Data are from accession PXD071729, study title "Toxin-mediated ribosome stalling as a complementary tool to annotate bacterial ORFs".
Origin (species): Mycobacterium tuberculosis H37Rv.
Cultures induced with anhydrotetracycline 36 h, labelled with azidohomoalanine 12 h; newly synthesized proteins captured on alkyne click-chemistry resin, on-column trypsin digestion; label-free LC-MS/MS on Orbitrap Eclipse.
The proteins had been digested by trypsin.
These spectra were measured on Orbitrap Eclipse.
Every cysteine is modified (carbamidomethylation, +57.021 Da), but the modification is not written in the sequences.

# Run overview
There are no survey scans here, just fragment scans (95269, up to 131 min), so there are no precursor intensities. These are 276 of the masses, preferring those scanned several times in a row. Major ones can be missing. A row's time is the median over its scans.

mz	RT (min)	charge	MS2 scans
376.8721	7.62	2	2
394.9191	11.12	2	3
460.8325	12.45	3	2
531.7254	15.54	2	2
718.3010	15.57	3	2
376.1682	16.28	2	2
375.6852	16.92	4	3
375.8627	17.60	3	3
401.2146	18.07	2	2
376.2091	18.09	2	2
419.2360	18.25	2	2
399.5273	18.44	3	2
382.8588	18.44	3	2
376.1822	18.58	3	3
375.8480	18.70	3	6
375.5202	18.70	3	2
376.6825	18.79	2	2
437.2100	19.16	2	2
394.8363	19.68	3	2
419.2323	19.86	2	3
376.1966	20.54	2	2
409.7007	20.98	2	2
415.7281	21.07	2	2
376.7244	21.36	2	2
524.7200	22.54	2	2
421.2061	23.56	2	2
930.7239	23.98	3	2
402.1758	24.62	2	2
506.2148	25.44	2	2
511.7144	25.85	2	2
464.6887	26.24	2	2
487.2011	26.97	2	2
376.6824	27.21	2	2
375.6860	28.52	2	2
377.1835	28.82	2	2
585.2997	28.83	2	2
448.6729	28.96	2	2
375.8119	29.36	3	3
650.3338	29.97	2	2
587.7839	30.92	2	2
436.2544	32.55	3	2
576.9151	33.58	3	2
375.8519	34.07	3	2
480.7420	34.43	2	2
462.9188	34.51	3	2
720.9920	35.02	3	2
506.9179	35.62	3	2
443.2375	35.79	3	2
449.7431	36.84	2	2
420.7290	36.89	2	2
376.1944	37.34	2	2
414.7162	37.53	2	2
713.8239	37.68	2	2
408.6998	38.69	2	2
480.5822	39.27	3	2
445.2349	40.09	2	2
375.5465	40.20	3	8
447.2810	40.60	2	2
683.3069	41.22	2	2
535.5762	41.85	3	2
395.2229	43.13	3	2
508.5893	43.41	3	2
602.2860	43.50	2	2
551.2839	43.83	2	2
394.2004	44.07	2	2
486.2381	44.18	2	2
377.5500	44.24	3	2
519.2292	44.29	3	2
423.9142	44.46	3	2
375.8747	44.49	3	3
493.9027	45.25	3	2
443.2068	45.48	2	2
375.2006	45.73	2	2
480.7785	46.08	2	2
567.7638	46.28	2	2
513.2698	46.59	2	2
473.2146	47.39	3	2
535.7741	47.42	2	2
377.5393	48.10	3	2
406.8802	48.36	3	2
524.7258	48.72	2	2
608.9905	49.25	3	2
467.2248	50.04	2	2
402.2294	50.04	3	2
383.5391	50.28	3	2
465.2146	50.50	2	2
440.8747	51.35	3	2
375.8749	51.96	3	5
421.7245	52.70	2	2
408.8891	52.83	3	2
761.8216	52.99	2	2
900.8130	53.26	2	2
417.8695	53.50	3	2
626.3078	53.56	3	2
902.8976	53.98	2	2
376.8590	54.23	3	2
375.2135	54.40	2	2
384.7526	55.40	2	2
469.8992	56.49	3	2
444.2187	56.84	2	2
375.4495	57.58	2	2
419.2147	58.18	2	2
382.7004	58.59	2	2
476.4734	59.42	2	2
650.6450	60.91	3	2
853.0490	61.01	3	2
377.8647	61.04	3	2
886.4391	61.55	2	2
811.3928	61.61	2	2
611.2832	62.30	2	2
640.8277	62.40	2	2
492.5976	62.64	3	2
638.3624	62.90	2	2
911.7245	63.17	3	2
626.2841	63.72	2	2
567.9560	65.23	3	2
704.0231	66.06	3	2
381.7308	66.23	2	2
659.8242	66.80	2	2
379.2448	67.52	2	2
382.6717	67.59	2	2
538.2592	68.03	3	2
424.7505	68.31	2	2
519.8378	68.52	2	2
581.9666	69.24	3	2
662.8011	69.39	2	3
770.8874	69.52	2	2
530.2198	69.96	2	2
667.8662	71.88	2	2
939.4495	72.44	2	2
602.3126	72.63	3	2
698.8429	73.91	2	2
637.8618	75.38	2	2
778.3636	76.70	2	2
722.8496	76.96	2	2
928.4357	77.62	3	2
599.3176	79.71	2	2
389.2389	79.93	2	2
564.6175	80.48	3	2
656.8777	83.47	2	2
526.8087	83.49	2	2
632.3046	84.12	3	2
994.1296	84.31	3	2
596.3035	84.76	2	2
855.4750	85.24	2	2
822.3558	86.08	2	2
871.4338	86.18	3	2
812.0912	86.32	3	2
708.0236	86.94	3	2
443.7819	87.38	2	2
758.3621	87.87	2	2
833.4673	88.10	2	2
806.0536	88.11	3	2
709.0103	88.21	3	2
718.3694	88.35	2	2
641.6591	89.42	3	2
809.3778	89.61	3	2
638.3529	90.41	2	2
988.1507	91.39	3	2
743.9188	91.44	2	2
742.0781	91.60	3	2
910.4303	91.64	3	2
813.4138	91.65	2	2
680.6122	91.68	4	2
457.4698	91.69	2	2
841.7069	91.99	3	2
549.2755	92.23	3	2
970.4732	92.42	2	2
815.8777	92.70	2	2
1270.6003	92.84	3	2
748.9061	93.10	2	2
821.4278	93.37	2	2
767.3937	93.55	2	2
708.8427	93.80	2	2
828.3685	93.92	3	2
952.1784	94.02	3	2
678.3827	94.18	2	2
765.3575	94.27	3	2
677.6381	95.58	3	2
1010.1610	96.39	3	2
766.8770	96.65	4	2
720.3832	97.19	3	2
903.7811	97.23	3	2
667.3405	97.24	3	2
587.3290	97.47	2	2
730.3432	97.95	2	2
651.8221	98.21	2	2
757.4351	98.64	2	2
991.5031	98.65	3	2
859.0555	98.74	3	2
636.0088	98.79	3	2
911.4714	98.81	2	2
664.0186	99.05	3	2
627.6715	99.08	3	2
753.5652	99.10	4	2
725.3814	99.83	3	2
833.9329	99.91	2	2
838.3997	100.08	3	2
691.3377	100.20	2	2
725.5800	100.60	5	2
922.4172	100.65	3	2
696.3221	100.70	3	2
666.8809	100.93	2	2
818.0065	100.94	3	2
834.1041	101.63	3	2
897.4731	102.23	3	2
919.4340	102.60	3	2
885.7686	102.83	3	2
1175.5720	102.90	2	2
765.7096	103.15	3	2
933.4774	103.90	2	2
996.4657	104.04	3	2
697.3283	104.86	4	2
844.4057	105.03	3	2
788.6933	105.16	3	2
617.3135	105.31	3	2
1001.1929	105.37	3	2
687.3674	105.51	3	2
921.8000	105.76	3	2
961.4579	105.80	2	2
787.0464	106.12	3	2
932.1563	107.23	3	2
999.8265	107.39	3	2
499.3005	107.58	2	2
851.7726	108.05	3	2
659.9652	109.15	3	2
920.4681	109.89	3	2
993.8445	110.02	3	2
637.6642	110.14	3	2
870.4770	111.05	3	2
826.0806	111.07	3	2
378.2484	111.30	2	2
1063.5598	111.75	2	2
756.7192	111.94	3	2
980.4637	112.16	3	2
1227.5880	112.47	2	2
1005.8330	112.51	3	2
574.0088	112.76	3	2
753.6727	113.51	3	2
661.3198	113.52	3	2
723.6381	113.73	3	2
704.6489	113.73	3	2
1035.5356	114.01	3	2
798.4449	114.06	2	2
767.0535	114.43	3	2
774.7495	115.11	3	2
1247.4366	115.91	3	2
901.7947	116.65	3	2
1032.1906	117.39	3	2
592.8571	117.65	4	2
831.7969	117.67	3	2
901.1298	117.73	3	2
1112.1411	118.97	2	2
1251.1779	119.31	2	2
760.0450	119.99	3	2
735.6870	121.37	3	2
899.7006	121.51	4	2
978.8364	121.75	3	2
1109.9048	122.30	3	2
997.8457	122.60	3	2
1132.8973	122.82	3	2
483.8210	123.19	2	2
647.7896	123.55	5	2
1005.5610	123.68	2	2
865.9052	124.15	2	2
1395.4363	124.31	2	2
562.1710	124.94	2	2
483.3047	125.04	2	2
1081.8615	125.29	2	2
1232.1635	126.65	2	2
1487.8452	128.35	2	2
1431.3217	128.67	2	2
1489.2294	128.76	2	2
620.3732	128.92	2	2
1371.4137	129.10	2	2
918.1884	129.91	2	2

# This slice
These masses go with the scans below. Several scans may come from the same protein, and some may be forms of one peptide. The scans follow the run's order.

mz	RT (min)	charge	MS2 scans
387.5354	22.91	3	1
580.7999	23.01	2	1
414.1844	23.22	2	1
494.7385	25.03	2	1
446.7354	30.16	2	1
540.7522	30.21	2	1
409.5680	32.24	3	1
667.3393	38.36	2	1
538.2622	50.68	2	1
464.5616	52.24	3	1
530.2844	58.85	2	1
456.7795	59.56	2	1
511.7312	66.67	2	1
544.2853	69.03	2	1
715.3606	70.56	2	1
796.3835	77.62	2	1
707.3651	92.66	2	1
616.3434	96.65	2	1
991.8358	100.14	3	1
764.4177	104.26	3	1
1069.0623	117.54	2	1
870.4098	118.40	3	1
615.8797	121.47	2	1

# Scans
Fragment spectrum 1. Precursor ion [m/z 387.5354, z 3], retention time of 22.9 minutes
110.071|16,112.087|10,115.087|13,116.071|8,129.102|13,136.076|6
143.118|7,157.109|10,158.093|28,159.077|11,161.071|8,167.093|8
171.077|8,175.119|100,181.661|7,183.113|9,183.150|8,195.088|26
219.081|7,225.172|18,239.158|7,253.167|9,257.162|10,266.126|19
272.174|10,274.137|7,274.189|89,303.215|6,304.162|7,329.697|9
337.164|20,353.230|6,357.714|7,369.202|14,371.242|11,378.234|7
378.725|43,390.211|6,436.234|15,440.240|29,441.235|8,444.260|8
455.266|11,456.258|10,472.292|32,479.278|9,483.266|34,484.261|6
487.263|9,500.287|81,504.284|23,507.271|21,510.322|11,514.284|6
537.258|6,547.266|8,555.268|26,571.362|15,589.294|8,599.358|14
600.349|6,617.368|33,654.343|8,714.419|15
First choice: GHAAVAVDAGHR (prob. 99%)
Fragment annotation:
| m/z | ion |
|---|---|
| 110.071 | imm(H) |
| 112.087 | imm(R-NH3) |
| 157.109 | y1-H2O |
| 158.093 | y1-NH3 |
| 167.093 | a2 |
| 175.119 | y1 |
| 195.088 | b2 |
| 266.126 | b3 |
| 337.164 | b4 |
| 369.202 | y3 |
| 436.234 | b5 |
| 440.240 | y4 |
| 479.278 | a6 |
| 507.271 | b6 |
| 537.258 | y5-H2O |
| 555.268 | y5 |
| 654.343 | y6 |

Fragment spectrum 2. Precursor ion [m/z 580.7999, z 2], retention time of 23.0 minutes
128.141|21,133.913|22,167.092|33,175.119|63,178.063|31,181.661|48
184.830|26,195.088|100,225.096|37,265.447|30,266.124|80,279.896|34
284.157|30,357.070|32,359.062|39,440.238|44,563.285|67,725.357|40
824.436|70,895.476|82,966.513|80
Same neutral mass as scan 1, at another charge and at about the same time. Shared peaks include scan 1's b2, b3, y1 and y4.
First choice: GHAAVAVDAGHR (prob. 99%)
Fragment annotation:
| m/z | ion |
|---|---|
| 167.092 | a2 |
| 175.119 | y1 |
| 195.088 | b2 |
| 266.124 | b3 |
| 440.238 | y4 |
| 824.436 | y8 |
| 895.476 | y9 |
| 966.513 | y10 |

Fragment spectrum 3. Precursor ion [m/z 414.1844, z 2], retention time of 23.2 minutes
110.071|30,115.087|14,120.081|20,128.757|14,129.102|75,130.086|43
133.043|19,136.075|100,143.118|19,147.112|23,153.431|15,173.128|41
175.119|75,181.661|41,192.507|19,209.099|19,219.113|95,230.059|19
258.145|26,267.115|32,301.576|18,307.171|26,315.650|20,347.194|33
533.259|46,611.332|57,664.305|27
First choice: YMADAEK (prob. 85%)
Fragment annotation:
| m/z | ion |
|---|---|
| 129.102 | y1-H2O |
| 130.086 | y1-NH3 |
| 136.075 | imm(Y) |
| 147.112 | y1 |
| 258.145 | y2-H2O |
| 267.115 | a2 |
| 347.194 | y3 |
| 533.259 | y5 |
| 664.305 | y6 |

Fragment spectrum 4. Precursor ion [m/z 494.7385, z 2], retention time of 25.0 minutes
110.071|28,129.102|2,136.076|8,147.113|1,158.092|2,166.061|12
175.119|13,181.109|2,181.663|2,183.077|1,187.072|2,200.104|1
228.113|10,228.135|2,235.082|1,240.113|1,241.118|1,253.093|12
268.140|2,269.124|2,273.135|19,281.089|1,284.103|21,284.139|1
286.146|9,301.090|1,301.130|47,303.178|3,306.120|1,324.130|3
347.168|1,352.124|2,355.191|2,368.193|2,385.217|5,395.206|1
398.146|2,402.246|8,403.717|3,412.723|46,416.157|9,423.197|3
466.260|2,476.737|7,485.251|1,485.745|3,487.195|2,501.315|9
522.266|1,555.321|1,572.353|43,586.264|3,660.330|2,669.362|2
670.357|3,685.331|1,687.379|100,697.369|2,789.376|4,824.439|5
First choice: AQEAIEGDR (prob. 90%)
Fragment annotation:
| m/z | ion |
|---|---|
| 158.092 | y1-NH3 |
| 175.119 | y1 |
| 183.077 | b2-NH3 |
| 200.104 | b2 |
| 286.146 | y5-H2O^2 |
| 347.168 | y3 |
| 660.330 | y6 |
| 789.376 | y7 |
Looks chimeric with: YHDAVVQR [z=2] - b2 301.130, y2 303.178, y3 402.246, b3 416.157, b4 487.195, y4 501.315, y5 572.353, b5 586.264, b6 685.331, y6 687.379, y7 824.439

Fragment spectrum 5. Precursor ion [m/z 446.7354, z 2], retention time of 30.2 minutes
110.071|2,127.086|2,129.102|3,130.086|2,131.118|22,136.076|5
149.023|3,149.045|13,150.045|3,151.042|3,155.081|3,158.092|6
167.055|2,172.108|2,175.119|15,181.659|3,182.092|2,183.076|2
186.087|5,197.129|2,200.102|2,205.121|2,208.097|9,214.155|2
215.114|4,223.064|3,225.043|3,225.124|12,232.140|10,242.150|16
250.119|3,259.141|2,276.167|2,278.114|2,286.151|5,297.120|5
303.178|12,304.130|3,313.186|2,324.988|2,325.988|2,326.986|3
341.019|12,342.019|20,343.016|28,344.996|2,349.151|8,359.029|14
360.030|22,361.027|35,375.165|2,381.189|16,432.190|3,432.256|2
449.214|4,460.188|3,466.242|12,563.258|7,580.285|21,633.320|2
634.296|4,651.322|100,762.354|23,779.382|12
First choice: LQANYAGR (prob. 90%)
Fragment annotation:
| m/z | ion |
|---|---|
| 136.076 | imm(Y) |
| 158.092 | y1-NH3 |
| 172.108 | internal QA-CO |
| 175.119 | y1 |
| 186.087 | internal AN |
| 200.102 | internal QA |
| 214.155 | a2 |
| 215.114 | y2-NH3 |
| 225.124 | b2-NH3 |
| 232.140 | y2 |
| 242.150 | b2 |
| 250.119 | internal NY-CO |
| 278.114 | internal NY |
| 286.151 | y3-NH3 |
| 303.178 | y3 |
| 313.186 | b3 |
| 349.151 | internal ANY |
| 449.214 | y4-NH3 |
| 466.242 | y4 |
| 563.258 | y5-NH3 |
| 580.285 | y5 |
| 634.296 | y6-NH3 |
| 651.322 | y6 |
| 762.354 | y7-NH3 |
| 779.382 | y7 |

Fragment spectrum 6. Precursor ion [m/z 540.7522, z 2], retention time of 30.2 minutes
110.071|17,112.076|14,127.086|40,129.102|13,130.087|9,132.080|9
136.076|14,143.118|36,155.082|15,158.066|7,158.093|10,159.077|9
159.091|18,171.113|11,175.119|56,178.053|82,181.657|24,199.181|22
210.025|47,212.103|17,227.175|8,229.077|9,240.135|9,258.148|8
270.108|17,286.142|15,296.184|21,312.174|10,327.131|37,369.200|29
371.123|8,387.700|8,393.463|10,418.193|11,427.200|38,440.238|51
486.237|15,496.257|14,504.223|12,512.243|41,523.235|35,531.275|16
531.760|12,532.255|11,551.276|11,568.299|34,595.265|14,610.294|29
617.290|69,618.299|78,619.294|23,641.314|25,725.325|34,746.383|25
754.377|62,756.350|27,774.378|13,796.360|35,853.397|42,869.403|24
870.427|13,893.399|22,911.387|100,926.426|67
First choice: GPGDWQAGHR (prob. 99%)
Fragment annotation:
| m/z | ion |
|---|---|
| 110.071 | imm(H) |
| 127.086 | a2 |
| 155.082 | b2 |
| 158.093 | y1-NH3 |
| 159.091 | imm(W) |
| 175.119 | y1 |
| 212.103 | b3 |
| 270.108 | internal PGD |
| 327.131 | b4 |
| 369.200 | y3 |
| 440.238 | y4 |
| 512.243 | y9^2 |
| 551.276 | y5-NH3 |
| 568.299 | y5 |
| 754.377 | y6 |
| 869.403 | y7 |
| 926.426 | y8 |
Looks chimeric with: AVDADSANYR [z=2] - b2 171.113, b3 286.142, y5 610.294, y6 725.325, y7 796.360, y8 911.387

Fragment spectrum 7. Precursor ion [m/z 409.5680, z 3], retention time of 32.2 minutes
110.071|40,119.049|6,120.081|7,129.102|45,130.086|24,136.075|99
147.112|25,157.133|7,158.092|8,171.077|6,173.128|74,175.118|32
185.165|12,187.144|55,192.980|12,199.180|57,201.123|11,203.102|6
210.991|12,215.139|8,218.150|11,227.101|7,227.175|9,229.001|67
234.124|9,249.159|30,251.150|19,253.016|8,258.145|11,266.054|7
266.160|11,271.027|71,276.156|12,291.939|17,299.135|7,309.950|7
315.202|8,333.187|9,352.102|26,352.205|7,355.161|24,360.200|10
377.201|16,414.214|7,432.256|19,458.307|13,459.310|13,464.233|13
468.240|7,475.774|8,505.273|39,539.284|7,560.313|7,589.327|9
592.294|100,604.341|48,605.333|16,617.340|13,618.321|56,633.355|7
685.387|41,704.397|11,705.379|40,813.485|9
First choice: YLHKPEQLAK (prob. 99%)
Fragment annotation:
| m/z | ion |
|---|---|
| 110.071 | imm(H) |
| 129.102 | y1-H2O |
| 130.086 | y1-NH3 |
| 136.075 | imm(Y) |
| 147.112 | y1 |
| 201.123 | y2-NH3 |
| 218.150 | y2 |
| 249.159 | a2 |
| 355.161 | internal PEQ |
| 414.214 | b3 |
| 475.774 | y8^2 |
| 505.273 | b8^2 |
| 539.284 | internal PEQLA |
| 685.387 | y6 |
| 813.485 | y7 |
Looks chimeric with: LLGASTEK [z=2] - b2 227.175, y2 276.156, y3 377.201, y4 464.233, y6 592.294, y7 705.379

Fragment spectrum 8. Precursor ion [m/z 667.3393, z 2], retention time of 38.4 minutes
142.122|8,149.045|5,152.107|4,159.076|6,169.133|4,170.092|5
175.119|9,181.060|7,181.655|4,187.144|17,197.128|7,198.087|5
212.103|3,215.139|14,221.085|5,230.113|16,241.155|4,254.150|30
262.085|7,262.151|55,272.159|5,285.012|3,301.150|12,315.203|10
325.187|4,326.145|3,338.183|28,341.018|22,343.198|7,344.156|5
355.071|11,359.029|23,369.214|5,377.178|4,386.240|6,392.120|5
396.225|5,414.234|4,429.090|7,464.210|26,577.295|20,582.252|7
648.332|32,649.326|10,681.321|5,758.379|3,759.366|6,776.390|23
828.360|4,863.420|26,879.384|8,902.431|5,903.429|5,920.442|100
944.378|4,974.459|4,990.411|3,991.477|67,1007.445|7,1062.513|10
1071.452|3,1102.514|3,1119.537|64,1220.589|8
First choice: LTGAAGSQAISDSR (prob. 99%)
Fragment annotation:
| m/z | ion |
|---|---|
| 159.076 | internal TG |
| 175.119 | y1 |
| 187.144 | a2 |
| 197.128 | b2-H2O |
| 212.103 | internal TGA-H2O |
| 215.139 | b2 |
| 230.113 | internal TGA |
| 254.150 | b3-H2O |
| 262.151 | y2 |
| 272.159 | b3 |
| 301.150 | internal TGAA |
| 315.203 | a4 |
| 325.187 | b4-H2O |
| 343.198 | b4 |
| 344.156 | internal AGSQ |
| 377.178 | y3 |
| 386.240 | a5 |
| 396.225 | b5-H2O |
| 414.234 | b5 |
| 464.210 | y4 |
| 577.295 | y5 |
| 648.332 | y6 |
| 758.379 | y7-H2O |
| 759.366 | y7-NH3 |
| 776.390 | y7 |
| 863.420 | y8 |
| 902.431 | y9-H2O |
| 903.429 | y9-H2O M+1 |
| 920.442 | y9 |
| 974.459 | y10-NH3 |
| 991.477 | y10 |
| 1062.513 | y11 |
| 1102.514 | y12-NH3 |
| 1119.537 | y12 |
| 1220.589 | y13 |

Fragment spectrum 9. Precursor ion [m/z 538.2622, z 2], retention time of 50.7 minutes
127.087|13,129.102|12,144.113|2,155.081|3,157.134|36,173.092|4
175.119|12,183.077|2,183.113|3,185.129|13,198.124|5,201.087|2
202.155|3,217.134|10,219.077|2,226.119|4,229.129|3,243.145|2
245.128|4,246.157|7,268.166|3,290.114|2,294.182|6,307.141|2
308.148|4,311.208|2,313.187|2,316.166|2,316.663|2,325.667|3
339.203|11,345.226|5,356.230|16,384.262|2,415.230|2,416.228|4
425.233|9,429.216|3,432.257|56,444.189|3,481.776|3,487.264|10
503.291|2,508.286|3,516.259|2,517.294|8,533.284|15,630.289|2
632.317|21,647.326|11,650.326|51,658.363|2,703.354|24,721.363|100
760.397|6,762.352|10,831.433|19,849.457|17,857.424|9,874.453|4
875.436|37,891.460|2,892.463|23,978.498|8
First choice: EALDNPNFR (prob. 99%)
Fragment annotation:
| m/z | ion |
|---|---|
| 173.092 | a2 |
| 175.119 | y1 |
| 183.077 | b2-H2O |
| 201.087 | b2 |
| 429.216 | y7-H2O^2 |
| 516.259 | y4-NH3 |
| 533.284 | y4 |
| 647.326 | y5 |
| 762.352 | y6 |
| 857.424 | y7-H2O |
| 875.436 | y7 |

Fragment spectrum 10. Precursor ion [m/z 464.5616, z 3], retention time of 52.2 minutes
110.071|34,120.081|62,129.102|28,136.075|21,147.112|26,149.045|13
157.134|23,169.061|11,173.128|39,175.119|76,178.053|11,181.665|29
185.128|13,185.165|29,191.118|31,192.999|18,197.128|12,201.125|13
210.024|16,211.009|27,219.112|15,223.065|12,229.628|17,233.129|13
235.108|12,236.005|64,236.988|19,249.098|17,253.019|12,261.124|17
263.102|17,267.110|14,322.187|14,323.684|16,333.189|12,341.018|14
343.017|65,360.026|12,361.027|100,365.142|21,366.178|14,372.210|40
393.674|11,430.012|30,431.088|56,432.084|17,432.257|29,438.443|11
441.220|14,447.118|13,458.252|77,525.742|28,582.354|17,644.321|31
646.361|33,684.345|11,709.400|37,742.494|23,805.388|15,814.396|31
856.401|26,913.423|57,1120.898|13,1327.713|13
First choice: LVEHGPDGEPWR (prob. 99%)
Fragment annotation:
| m/z | ion |
|---|---|
| 110.071 | imm(H) |
| 175.119 | y1 |
| 185.165 | a2 |
| 229.628 | y3^2 |
| 366.178 | internal VEH |
| 441.220 | y3-NH3 |
| 458.252 | y3 |
| 525.742 | y9^2 |
| 644.321 | y5 |
| 805.388 | b8 |
| 856.401 | y7 |
| 913.423 | y8 |

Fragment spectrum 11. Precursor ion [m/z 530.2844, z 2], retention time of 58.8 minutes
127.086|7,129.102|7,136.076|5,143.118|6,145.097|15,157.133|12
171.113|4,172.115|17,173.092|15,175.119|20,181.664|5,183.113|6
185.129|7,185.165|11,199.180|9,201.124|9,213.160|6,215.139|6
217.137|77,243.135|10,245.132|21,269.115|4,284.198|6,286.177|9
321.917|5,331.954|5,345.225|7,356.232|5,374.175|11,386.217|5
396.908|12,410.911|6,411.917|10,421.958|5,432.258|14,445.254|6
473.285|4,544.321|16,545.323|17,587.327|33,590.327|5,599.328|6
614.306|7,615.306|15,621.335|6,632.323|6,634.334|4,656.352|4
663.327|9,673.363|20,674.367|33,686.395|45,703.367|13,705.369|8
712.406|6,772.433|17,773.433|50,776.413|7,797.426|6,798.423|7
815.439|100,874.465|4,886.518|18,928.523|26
First choice: MLEVNQGLR (prob. 99%)
Fragment annotation:
| m/z | ion |
|---|---|
| 143.118 | internal GL-CO |
| 171.113 | internal GL |
| 175.119 | y1 |
| 215.139 | internal LE-CO |
| 217.137 | a2 |
| 243.135 | internal LE |
| 245.132 | b2 |
| 345.225 | y3 |
| 374.175 | b3 |
| 473.285 | y4 |
| 587.327 | y5 |
| 686.395 | y6 |
| 797.426 | y7-H2O |
| 815.439 | y7 |
| 928.523 | y8 |
Looks chimeric with: TAIVEGLAQR [z=2] - b2 173.092, b3 286.177, y5 544.321, y6 673.363, y7 772.433

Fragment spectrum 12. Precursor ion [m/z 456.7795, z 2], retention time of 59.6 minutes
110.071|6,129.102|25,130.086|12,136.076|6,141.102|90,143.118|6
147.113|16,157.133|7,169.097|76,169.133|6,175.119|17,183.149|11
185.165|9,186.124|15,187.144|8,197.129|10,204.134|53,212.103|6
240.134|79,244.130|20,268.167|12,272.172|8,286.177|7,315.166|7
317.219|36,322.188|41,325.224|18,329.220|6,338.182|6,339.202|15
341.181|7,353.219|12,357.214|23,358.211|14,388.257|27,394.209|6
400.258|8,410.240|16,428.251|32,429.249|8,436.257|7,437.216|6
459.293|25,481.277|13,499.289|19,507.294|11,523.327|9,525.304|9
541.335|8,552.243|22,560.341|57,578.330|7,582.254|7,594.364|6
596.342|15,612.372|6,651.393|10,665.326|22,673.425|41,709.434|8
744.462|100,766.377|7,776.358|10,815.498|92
First choice: PAALTAALGK (prob. 99%)
Fragment annotation:
| m/z | ion |
|---|---|
| 129.102 | y1-H2O |
| 130.086 | y1-NH3 |
| 141.102 | a2 |
| 147.113 | y1 |
| 169.097 | b2 |
| 186.124 | y2-H2O |
| 204.134 | y2 |
| 240.134 | b3 |
| 244.130 | internal TAA |
| 268.167 | internal ALT-H2O |
| 286.177 | internal ALT |
| 317.219 | y3 |
| 325.224 | a4 |
| 353.219 | b4 |
| 357.214 | internal AALT |
| 388.257 | y4 |
| 436.257 | b5-H2O |
| 459.293 | y5 |
| 507.294 | b6-H2O |
| 525.304 | b6 |
| 560.341 | y6 |
| 578.330 | b7-H2O |
| 596.342 | b7 |
| 673.425 | y7 |
| 744.462 | y8 |
| 815.498 | y9 |

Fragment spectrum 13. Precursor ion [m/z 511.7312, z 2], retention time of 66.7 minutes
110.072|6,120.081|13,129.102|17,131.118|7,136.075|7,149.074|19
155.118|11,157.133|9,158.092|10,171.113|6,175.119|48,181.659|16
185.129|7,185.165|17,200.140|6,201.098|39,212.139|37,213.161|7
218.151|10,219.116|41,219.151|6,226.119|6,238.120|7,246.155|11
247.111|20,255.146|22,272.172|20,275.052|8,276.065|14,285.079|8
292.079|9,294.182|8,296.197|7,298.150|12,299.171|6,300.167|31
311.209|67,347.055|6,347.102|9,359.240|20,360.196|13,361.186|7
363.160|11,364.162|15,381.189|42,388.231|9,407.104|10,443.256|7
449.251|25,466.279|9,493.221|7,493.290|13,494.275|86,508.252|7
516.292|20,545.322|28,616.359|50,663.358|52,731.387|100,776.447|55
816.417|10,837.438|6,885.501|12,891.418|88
First choice: MCDAWLAR (prob. 99%)
Fragment annotation:
| m/z | ion |
|---|---|
| 158.092 | y1-NH3 |
| 175.119 | y1 |
| 246.155 | y2 |
| 292.079 | b2 |
| 300.167 | y5-NH3^2 |
| 347.102 | internal CDA |
| 359.240 | y3 |
| 407.104 | b3 |
| 545.322 | y4 |
| 616.359 | y5 |
| 731.387 | y6 |
| 891.418 | y7 |
Looks chimeric with: M(+15.99)VLFGQVGR [z=2] - b2 247.111, b3 360.196, y5 516.292, y6 663.358, y7 776.447

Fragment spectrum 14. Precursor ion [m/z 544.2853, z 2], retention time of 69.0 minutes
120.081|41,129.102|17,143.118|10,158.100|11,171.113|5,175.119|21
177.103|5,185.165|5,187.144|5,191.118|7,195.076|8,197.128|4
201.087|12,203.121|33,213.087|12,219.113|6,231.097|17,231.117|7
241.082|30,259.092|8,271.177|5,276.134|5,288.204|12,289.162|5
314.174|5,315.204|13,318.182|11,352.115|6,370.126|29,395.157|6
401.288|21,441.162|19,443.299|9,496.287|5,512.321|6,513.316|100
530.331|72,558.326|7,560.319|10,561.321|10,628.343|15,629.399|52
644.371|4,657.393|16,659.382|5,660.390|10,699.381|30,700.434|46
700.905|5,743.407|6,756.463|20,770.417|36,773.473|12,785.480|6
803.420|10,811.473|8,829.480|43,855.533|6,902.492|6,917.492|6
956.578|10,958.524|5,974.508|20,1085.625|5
First choice: EEEAVELLR (prob. 99%)
Fragment annotation:
| m/z | ion |
|---|---|
| 175.119 | y1 |
| 201.087 | internal EA |
| 231.097 | a2 |
| 241.082 | b2-H2O |
| 259.092 | b2 |
| 271.177 | y2-NH3 |
| 288.204 | y2 |
| 315.204 | y5^2 |
| 370.126 | b3-H2O |
| 401.288 | y3 |
| 441.162 | b4-H2O |
| 512.321 | y4-H2O |
| 530.331 | y4 |
| 629.399 | y5 |
| 700.434 | y6 |
| 811.473 | y7-H2O |
| 829.480 | y7 |
| 958.524 | y8 |
Looks chimeric with: LGFAADPQIR [z=2] - b2 171.113, b3 318.182, y4 513.316, y5 628.343, y6 699.381, y7 770.417, y8 917.492, y9 974.508

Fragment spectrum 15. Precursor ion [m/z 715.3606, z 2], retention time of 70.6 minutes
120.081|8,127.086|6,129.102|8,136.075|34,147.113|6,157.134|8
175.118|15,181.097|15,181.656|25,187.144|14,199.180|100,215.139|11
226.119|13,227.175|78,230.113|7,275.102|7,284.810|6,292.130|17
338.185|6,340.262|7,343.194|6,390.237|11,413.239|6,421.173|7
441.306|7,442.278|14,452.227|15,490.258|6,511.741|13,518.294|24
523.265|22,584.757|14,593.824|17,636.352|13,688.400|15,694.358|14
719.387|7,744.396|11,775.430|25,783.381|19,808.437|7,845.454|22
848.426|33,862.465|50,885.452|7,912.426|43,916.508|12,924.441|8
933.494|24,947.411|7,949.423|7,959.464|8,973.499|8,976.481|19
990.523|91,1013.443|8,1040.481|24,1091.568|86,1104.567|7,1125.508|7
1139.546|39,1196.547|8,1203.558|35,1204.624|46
First choice: LIYQEM(+15.99)LANYR (prob. 99%)
Fragment annotation:
| m/z | ion |
|---|---|
| 136.075 | imm(Y) |
| 175.118 | y1 |
| 199.180 | a2 |
| 227.175 | b2 |
| 338.185 | y2 |
| 390.237 | b3 |
| 421.173 | internal YQE |
| 452.227 | y3 |
| 511.741 | y8-H2O^2 |
| 518.294 | b4 |
| 523.265 | y4 |
| 636.352 | y5 |
| 719.387 | y6-CH4SO |
| 783.381 | y6 |
| 848.426 | y7-CH4SO |
| 912.426 | y7 |
| 976.481 | y8-CH4SO |
| 1040.481 | y8 |
| 1139.546 | y9-CH4SO |
| 1203.558 | y9 |

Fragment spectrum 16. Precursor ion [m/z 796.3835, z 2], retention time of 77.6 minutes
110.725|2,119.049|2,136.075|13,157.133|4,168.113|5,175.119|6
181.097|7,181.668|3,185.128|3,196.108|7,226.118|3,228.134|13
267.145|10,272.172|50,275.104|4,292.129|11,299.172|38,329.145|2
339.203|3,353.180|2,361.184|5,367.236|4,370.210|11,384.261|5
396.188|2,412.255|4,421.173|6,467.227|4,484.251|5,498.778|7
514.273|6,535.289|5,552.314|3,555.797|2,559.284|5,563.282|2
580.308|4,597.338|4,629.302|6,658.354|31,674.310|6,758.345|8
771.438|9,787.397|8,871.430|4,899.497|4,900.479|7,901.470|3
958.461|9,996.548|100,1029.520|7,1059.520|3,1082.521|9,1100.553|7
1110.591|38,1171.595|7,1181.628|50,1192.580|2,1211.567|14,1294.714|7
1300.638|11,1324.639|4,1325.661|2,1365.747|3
First choice: YQEAAELLDATDPR (prob. 99%)
Fragment annotation:
| m/z | ion |
|---|---|
| 136.075 | imm(Y) |
| 175.119 | y1 |
| 272.172 | y2 |
| 275.104 | b2-NH3 |
| 292.129 | b2 |
| 329.145 | internal QEA |
| 421.173 | b3 |
| 559.284 | y5 |
| 674.310 | y6 |
| 787.397 | y7 |
| 900.479 | y8 |
| 1029.520 | y9 |
| 1100.553 | y10 |
| 1171.595 | y11 |
| 1300.638 | y12 |
Looks chimeric with: INAIANPQLPTVGER [z=2] - b2 228.134, b3 299.172, y3 361.184, b4 412.255, b6 597.338, y6 658.354, y7 771.438, y8 899.497, y9 996.548, y10 1110.591, y11 1181.628, y12 1294.714, y13 1365.747

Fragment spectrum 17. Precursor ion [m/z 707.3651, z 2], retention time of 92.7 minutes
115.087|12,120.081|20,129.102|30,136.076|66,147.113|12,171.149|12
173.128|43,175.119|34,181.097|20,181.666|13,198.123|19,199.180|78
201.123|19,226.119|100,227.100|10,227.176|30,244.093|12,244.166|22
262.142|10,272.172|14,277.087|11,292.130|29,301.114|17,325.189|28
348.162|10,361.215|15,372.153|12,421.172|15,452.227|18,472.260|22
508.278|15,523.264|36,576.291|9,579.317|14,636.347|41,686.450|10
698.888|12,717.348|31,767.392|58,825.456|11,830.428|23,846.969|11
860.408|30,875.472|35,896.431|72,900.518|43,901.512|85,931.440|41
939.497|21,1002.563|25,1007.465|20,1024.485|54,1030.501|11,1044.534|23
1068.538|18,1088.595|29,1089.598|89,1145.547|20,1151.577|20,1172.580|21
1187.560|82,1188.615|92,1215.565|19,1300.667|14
Relative to scan 15, the neutral mass is about 15.99 Da lighter. Shared peaks include scan 15's b2, y1, y3, y4 and y5. Moved by the same mass: that scan's y6 to 767.392, y7 to 896.431, y8 to 1024.485, y9 to 1187.560.
First choice: LIYQEMLANYR (prob. 99%)
Fragment annotation:
| m/z | ion |
|---|---|
| 136.076 | imm(Y) |
| 175.119 | y1 |
| 199.180 | a2 |
| 227.176 | b2 |
| 421.172 | internal YQE |
| 452.227 | y3 |
| 523.264 | y4 |
| 636.347 | y5 |
| 767.392 | y6 |
| 896.431 | y7 |
| 1007.465 | y8-NH3 |
| 1024.485 | y8 |
| 1187.560 | y9 |

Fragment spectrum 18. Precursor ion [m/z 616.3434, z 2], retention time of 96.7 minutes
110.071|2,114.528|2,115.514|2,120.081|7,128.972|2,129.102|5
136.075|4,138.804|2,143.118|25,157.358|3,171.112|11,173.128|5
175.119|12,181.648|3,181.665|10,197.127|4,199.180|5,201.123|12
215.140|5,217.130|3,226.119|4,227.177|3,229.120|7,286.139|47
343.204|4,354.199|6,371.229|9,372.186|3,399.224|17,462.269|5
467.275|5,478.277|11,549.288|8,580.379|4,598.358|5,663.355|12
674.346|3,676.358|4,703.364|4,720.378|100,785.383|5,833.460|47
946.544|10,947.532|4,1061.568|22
First choice: GIDLLGNAGFVR (prob. 99%)
Fragment annotation:
| m/z | ion |
|---|---|
| 120.081 | imm(F) |
| 143.118 | a2 |
| 171.112 | b2 |
| 175.119 | y1 |
| 199.180 | internal LL-CO |
| 227.177 | internal LL |
| 286.139 | b3 |
| 371.229 | a4 |
| 399.224 | b4 |
| 478.277 | y4 |
| 663.355 | y6 |
| 720.378 | y7 |
| 833.460 | y8 |
| 946.544 | y9 |
| 1061.568 | y10 |

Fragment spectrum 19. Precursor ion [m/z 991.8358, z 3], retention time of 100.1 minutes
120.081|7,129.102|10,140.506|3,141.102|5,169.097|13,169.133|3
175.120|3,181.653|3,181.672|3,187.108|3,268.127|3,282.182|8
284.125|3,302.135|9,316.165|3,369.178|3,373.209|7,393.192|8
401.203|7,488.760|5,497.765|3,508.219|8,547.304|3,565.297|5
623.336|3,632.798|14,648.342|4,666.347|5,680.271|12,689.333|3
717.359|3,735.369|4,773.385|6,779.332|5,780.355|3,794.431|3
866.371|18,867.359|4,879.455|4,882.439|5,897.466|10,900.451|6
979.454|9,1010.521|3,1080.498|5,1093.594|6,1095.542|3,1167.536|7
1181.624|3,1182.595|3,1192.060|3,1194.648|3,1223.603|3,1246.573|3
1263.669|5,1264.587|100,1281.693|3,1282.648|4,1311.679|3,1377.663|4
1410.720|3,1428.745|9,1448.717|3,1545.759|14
First choice: VSDVKPPSSPVTSFPALPSTLSVGDDSMR (prob. 99%)
Fragment annotation:
| m/z | ion |
|---|---|
| 120.081 | imm(F) |
| 169.097 | b2-H2O |
| 175.120 | y1 |
| 187.108 | b2 |
| 282.182 | internal PAL |
| 284.125 | b3-H2O |
| 302.135 | b3 |
| 316.165 | internal FPA |
| 369.178 | internal PPSS |
| 373.209 | a4 |
| 393.192 | y3 |
| 401.203 | b4 |
| 488.760 | b10-H2O^2 |
| 497.765 | b10^2 |
| 508.219 | y4 |
| 547.304 | b11^2 |
| 565.297 | internal PPSSPV |
| 632.798 | y12^2 |
| 680.271 | y6 |
| 689.333 | y13^2 |
| 773.385 | y15^2 |
| 779.332 | y7 |
| 866.371 | y8 |
| 879.455 | b9-H2O |
| 897.466 | b9 |
| 979.454 | y9 |
| 1080.498 | y10 |
| 1093.594 | b11 |
| 1167.536 | y11 |
| 1194.648 | b12 |
| 1246.573 | y12-H2O |
| 1263.669 | b13-H2O |
| 1264.587 | y12 |
| 1282.648 | b26-NH3^2 |
| 1377.663 | y13 |
| 1410.720 | b14-H2O |
| 1428.745 | b14 |
| 1448.717 | y14 |
| 1545.759 | y15 |

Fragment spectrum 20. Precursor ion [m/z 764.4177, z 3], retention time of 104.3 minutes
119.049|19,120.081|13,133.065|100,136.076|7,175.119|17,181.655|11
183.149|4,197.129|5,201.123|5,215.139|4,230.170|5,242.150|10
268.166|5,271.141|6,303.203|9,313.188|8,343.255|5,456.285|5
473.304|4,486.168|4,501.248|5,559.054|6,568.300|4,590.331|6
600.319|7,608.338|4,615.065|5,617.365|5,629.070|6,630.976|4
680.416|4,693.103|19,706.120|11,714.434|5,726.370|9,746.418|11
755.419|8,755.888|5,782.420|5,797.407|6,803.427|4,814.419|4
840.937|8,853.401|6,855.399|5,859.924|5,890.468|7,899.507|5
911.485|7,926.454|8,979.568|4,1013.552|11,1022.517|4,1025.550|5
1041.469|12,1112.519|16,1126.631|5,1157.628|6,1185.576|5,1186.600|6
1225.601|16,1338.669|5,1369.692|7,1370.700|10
First choice: GAIAAQVGTALLLADEAGTNAAHR (prob. 90%)
Fragment annotation:
| m/z | ion |
|---|---|
| 175.119 | y1 |
| 242.150 | b3 |
| 271.141 | internal AAQ |
| 313.188 | b4 |
| 568.300 | y5 |
| 726.370 | y7 |
| 797.407 | y8 |
| 803.427 | y16-H2O^2 |
| 840.937 | y17^2 |
| 890.468 | y18^2 |
| 926.454 | y9 |
| 1025.550 | y21^2 |
| 1041.469 | y10 |
| 1112.519 | y11 |
| 1225.601 | y12 |
| 1338.669 | y13 |

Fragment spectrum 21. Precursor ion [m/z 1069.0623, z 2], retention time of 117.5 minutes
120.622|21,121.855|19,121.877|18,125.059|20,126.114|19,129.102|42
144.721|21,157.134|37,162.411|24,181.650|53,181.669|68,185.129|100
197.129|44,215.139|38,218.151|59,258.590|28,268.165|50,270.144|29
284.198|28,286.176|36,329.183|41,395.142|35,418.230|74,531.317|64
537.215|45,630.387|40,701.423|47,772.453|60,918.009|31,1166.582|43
First choice: LAITSVDSLACAYAAVLAEAK (prob. 90%)
Fragment annotation:
| m/z | ion |
|---|---|
| 129.102 | y1-H2O |
| 157.134 | a2 |
| 185.129 | b2 |
| 197.129 | internal IT-H2O |
| 215.139 | internal IT |
| 218.151 | y2 |
| 268.165 | internal AIT-H2O |
| 284.198 | internal AVL |
| 286.176 | internal AIT |
| 329.183 | y3-H2O |
| 395.142 | internal CAY |
| 418.230 | y4 |
| 531.317 | y5 |
| 630.387 | y6 |
| 701.423 | y7 |
| 772.453 | y8 |
| 1166.582 | y11 |

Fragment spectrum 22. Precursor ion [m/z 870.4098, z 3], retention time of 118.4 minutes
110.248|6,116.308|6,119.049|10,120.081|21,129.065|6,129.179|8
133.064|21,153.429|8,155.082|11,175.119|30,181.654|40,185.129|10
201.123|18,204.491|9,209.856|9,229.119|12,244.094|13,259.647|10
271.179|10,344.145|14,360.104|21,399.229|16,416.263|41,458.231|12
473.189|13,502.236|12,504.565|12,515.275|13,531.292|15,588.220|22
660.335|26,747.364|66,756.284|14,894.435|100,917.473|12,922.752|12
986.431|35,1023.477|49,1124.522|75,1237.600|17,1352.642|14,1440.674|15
First choice: LDDEDLDAVLASDLTEFSEDQLR (prob. 99%)
Fragment annotation:
| m/z | ion |
|---|---|
| 120.081 | imm(F) |
| 175.119 | y1 |
| 185.129 | internal LA |
| 201.123 | a2 |
| 229.119 | b2 |
| 244.094 | internal DQ |
| 271.179 | y2-NH3 |
| 344.145 | b3 |
| 360.104 | internal DDE |
| 399.229 | y3-NH3 |
| 416.263 | y3 |
| 473.189 | b4 |
| 531.292 | y4 |
| 588.220 | b5 |
| 660.335 | y5 |
| 747.364 | y6 |
| 894.435 | y7 |
| 986.431 | b9 |
| 1023.477 | y8 |
| 1124.522 | y9 |
| 1237.600 | y10 |
| 1352.642 | y11 |

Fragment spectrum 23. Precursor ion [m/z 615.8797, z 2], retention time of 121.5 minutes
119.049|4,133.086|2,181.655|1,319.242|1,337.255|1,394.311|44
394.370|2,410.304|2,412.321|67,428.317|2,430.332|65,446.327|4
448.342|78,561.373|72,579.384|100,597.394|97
First choice: unknown

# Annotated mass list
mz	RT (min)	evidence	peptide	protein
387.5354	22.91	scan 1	GHAAVAVDAGHR	Rv2300c
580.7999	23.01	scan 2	GHAAVAVDAGHR	Rv2300c
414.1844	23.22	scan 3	YMADAEK	eccA5
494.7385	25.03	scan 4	AQEAIEGDR	eccA5
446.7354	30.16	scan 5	LQANYAGR	trpB
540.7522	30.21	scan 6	GPGDWQAGHR	Rv1836c
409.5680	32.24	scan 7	YLHKPEQLAK	Rv1836c
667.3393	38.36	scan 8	LTGAAGSQAISDSR	Rv1836c
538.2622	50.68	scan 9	EALDNPNFR	eccA5
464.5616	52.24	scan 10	LVEHGPDGEPWR	Rv2300c
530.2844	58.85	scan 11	MLEVNQGLR	eccA5
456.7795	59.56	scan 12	PAALTAALGK	Rv1836c
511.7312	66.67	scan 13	MCDAWLAR	eccA5
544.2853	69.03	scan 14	EEEAVELLR	eccA5
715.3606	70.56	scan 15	LIYQEM(+15.99)LANYR	Rv1836c
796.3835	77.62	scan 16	YQEAAELLDATDPR	eccA5
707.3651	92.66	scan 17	LIYQEMLANYR	Rv1836c
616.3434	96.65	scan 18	GIDLLGNAGFVR	eccA5
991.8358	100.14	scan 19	VSDVKPPSSPVTSFPALPSTLSVGDDSMR	Rv1836c
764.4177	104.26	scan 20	GAIAAQVGTALLLADEAGTNAAHR	Probable nitronate monooxygenase (I6X5C5)
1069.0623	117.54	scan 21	LAITSVDSLACAYAAVLAEAK	eccA5
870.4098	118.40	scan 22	LDDEDLDAVLASDLTEFSEDQLR	eccA5
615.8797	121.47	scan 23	not assigned	-

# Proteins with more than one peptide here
- Scans 1, 2 and 10: 2 peptides of Probable metallo-hydrolase Rv2300c (Rv2300c, P9WLD7). These scans cover residues 187-198 and 224-235 of its 310 residues.
- Scans 3, 4, 9, 11, 13, 14, 16, 18, 21 and 22: 10 peptides of ESX-5 secretion system protein EccA5 (eccA5, P9WPI1). These scans cover residues 52-59, 106-126, 128-141, 206-214, 236-244, 258-266, 397-403, 469-477, 539-550 and 564-586 of its 610 residues.
- Scans 6, 7, 8, 12, 15, 17 and 19: 6 peptides of Uncharacterized protein Rv1836c (Rv1836c, P9WLQ9). These scans cover residues 98-107, 234-247, 428-437, 445-473, 556-565 and 581-591 of its 677 residues.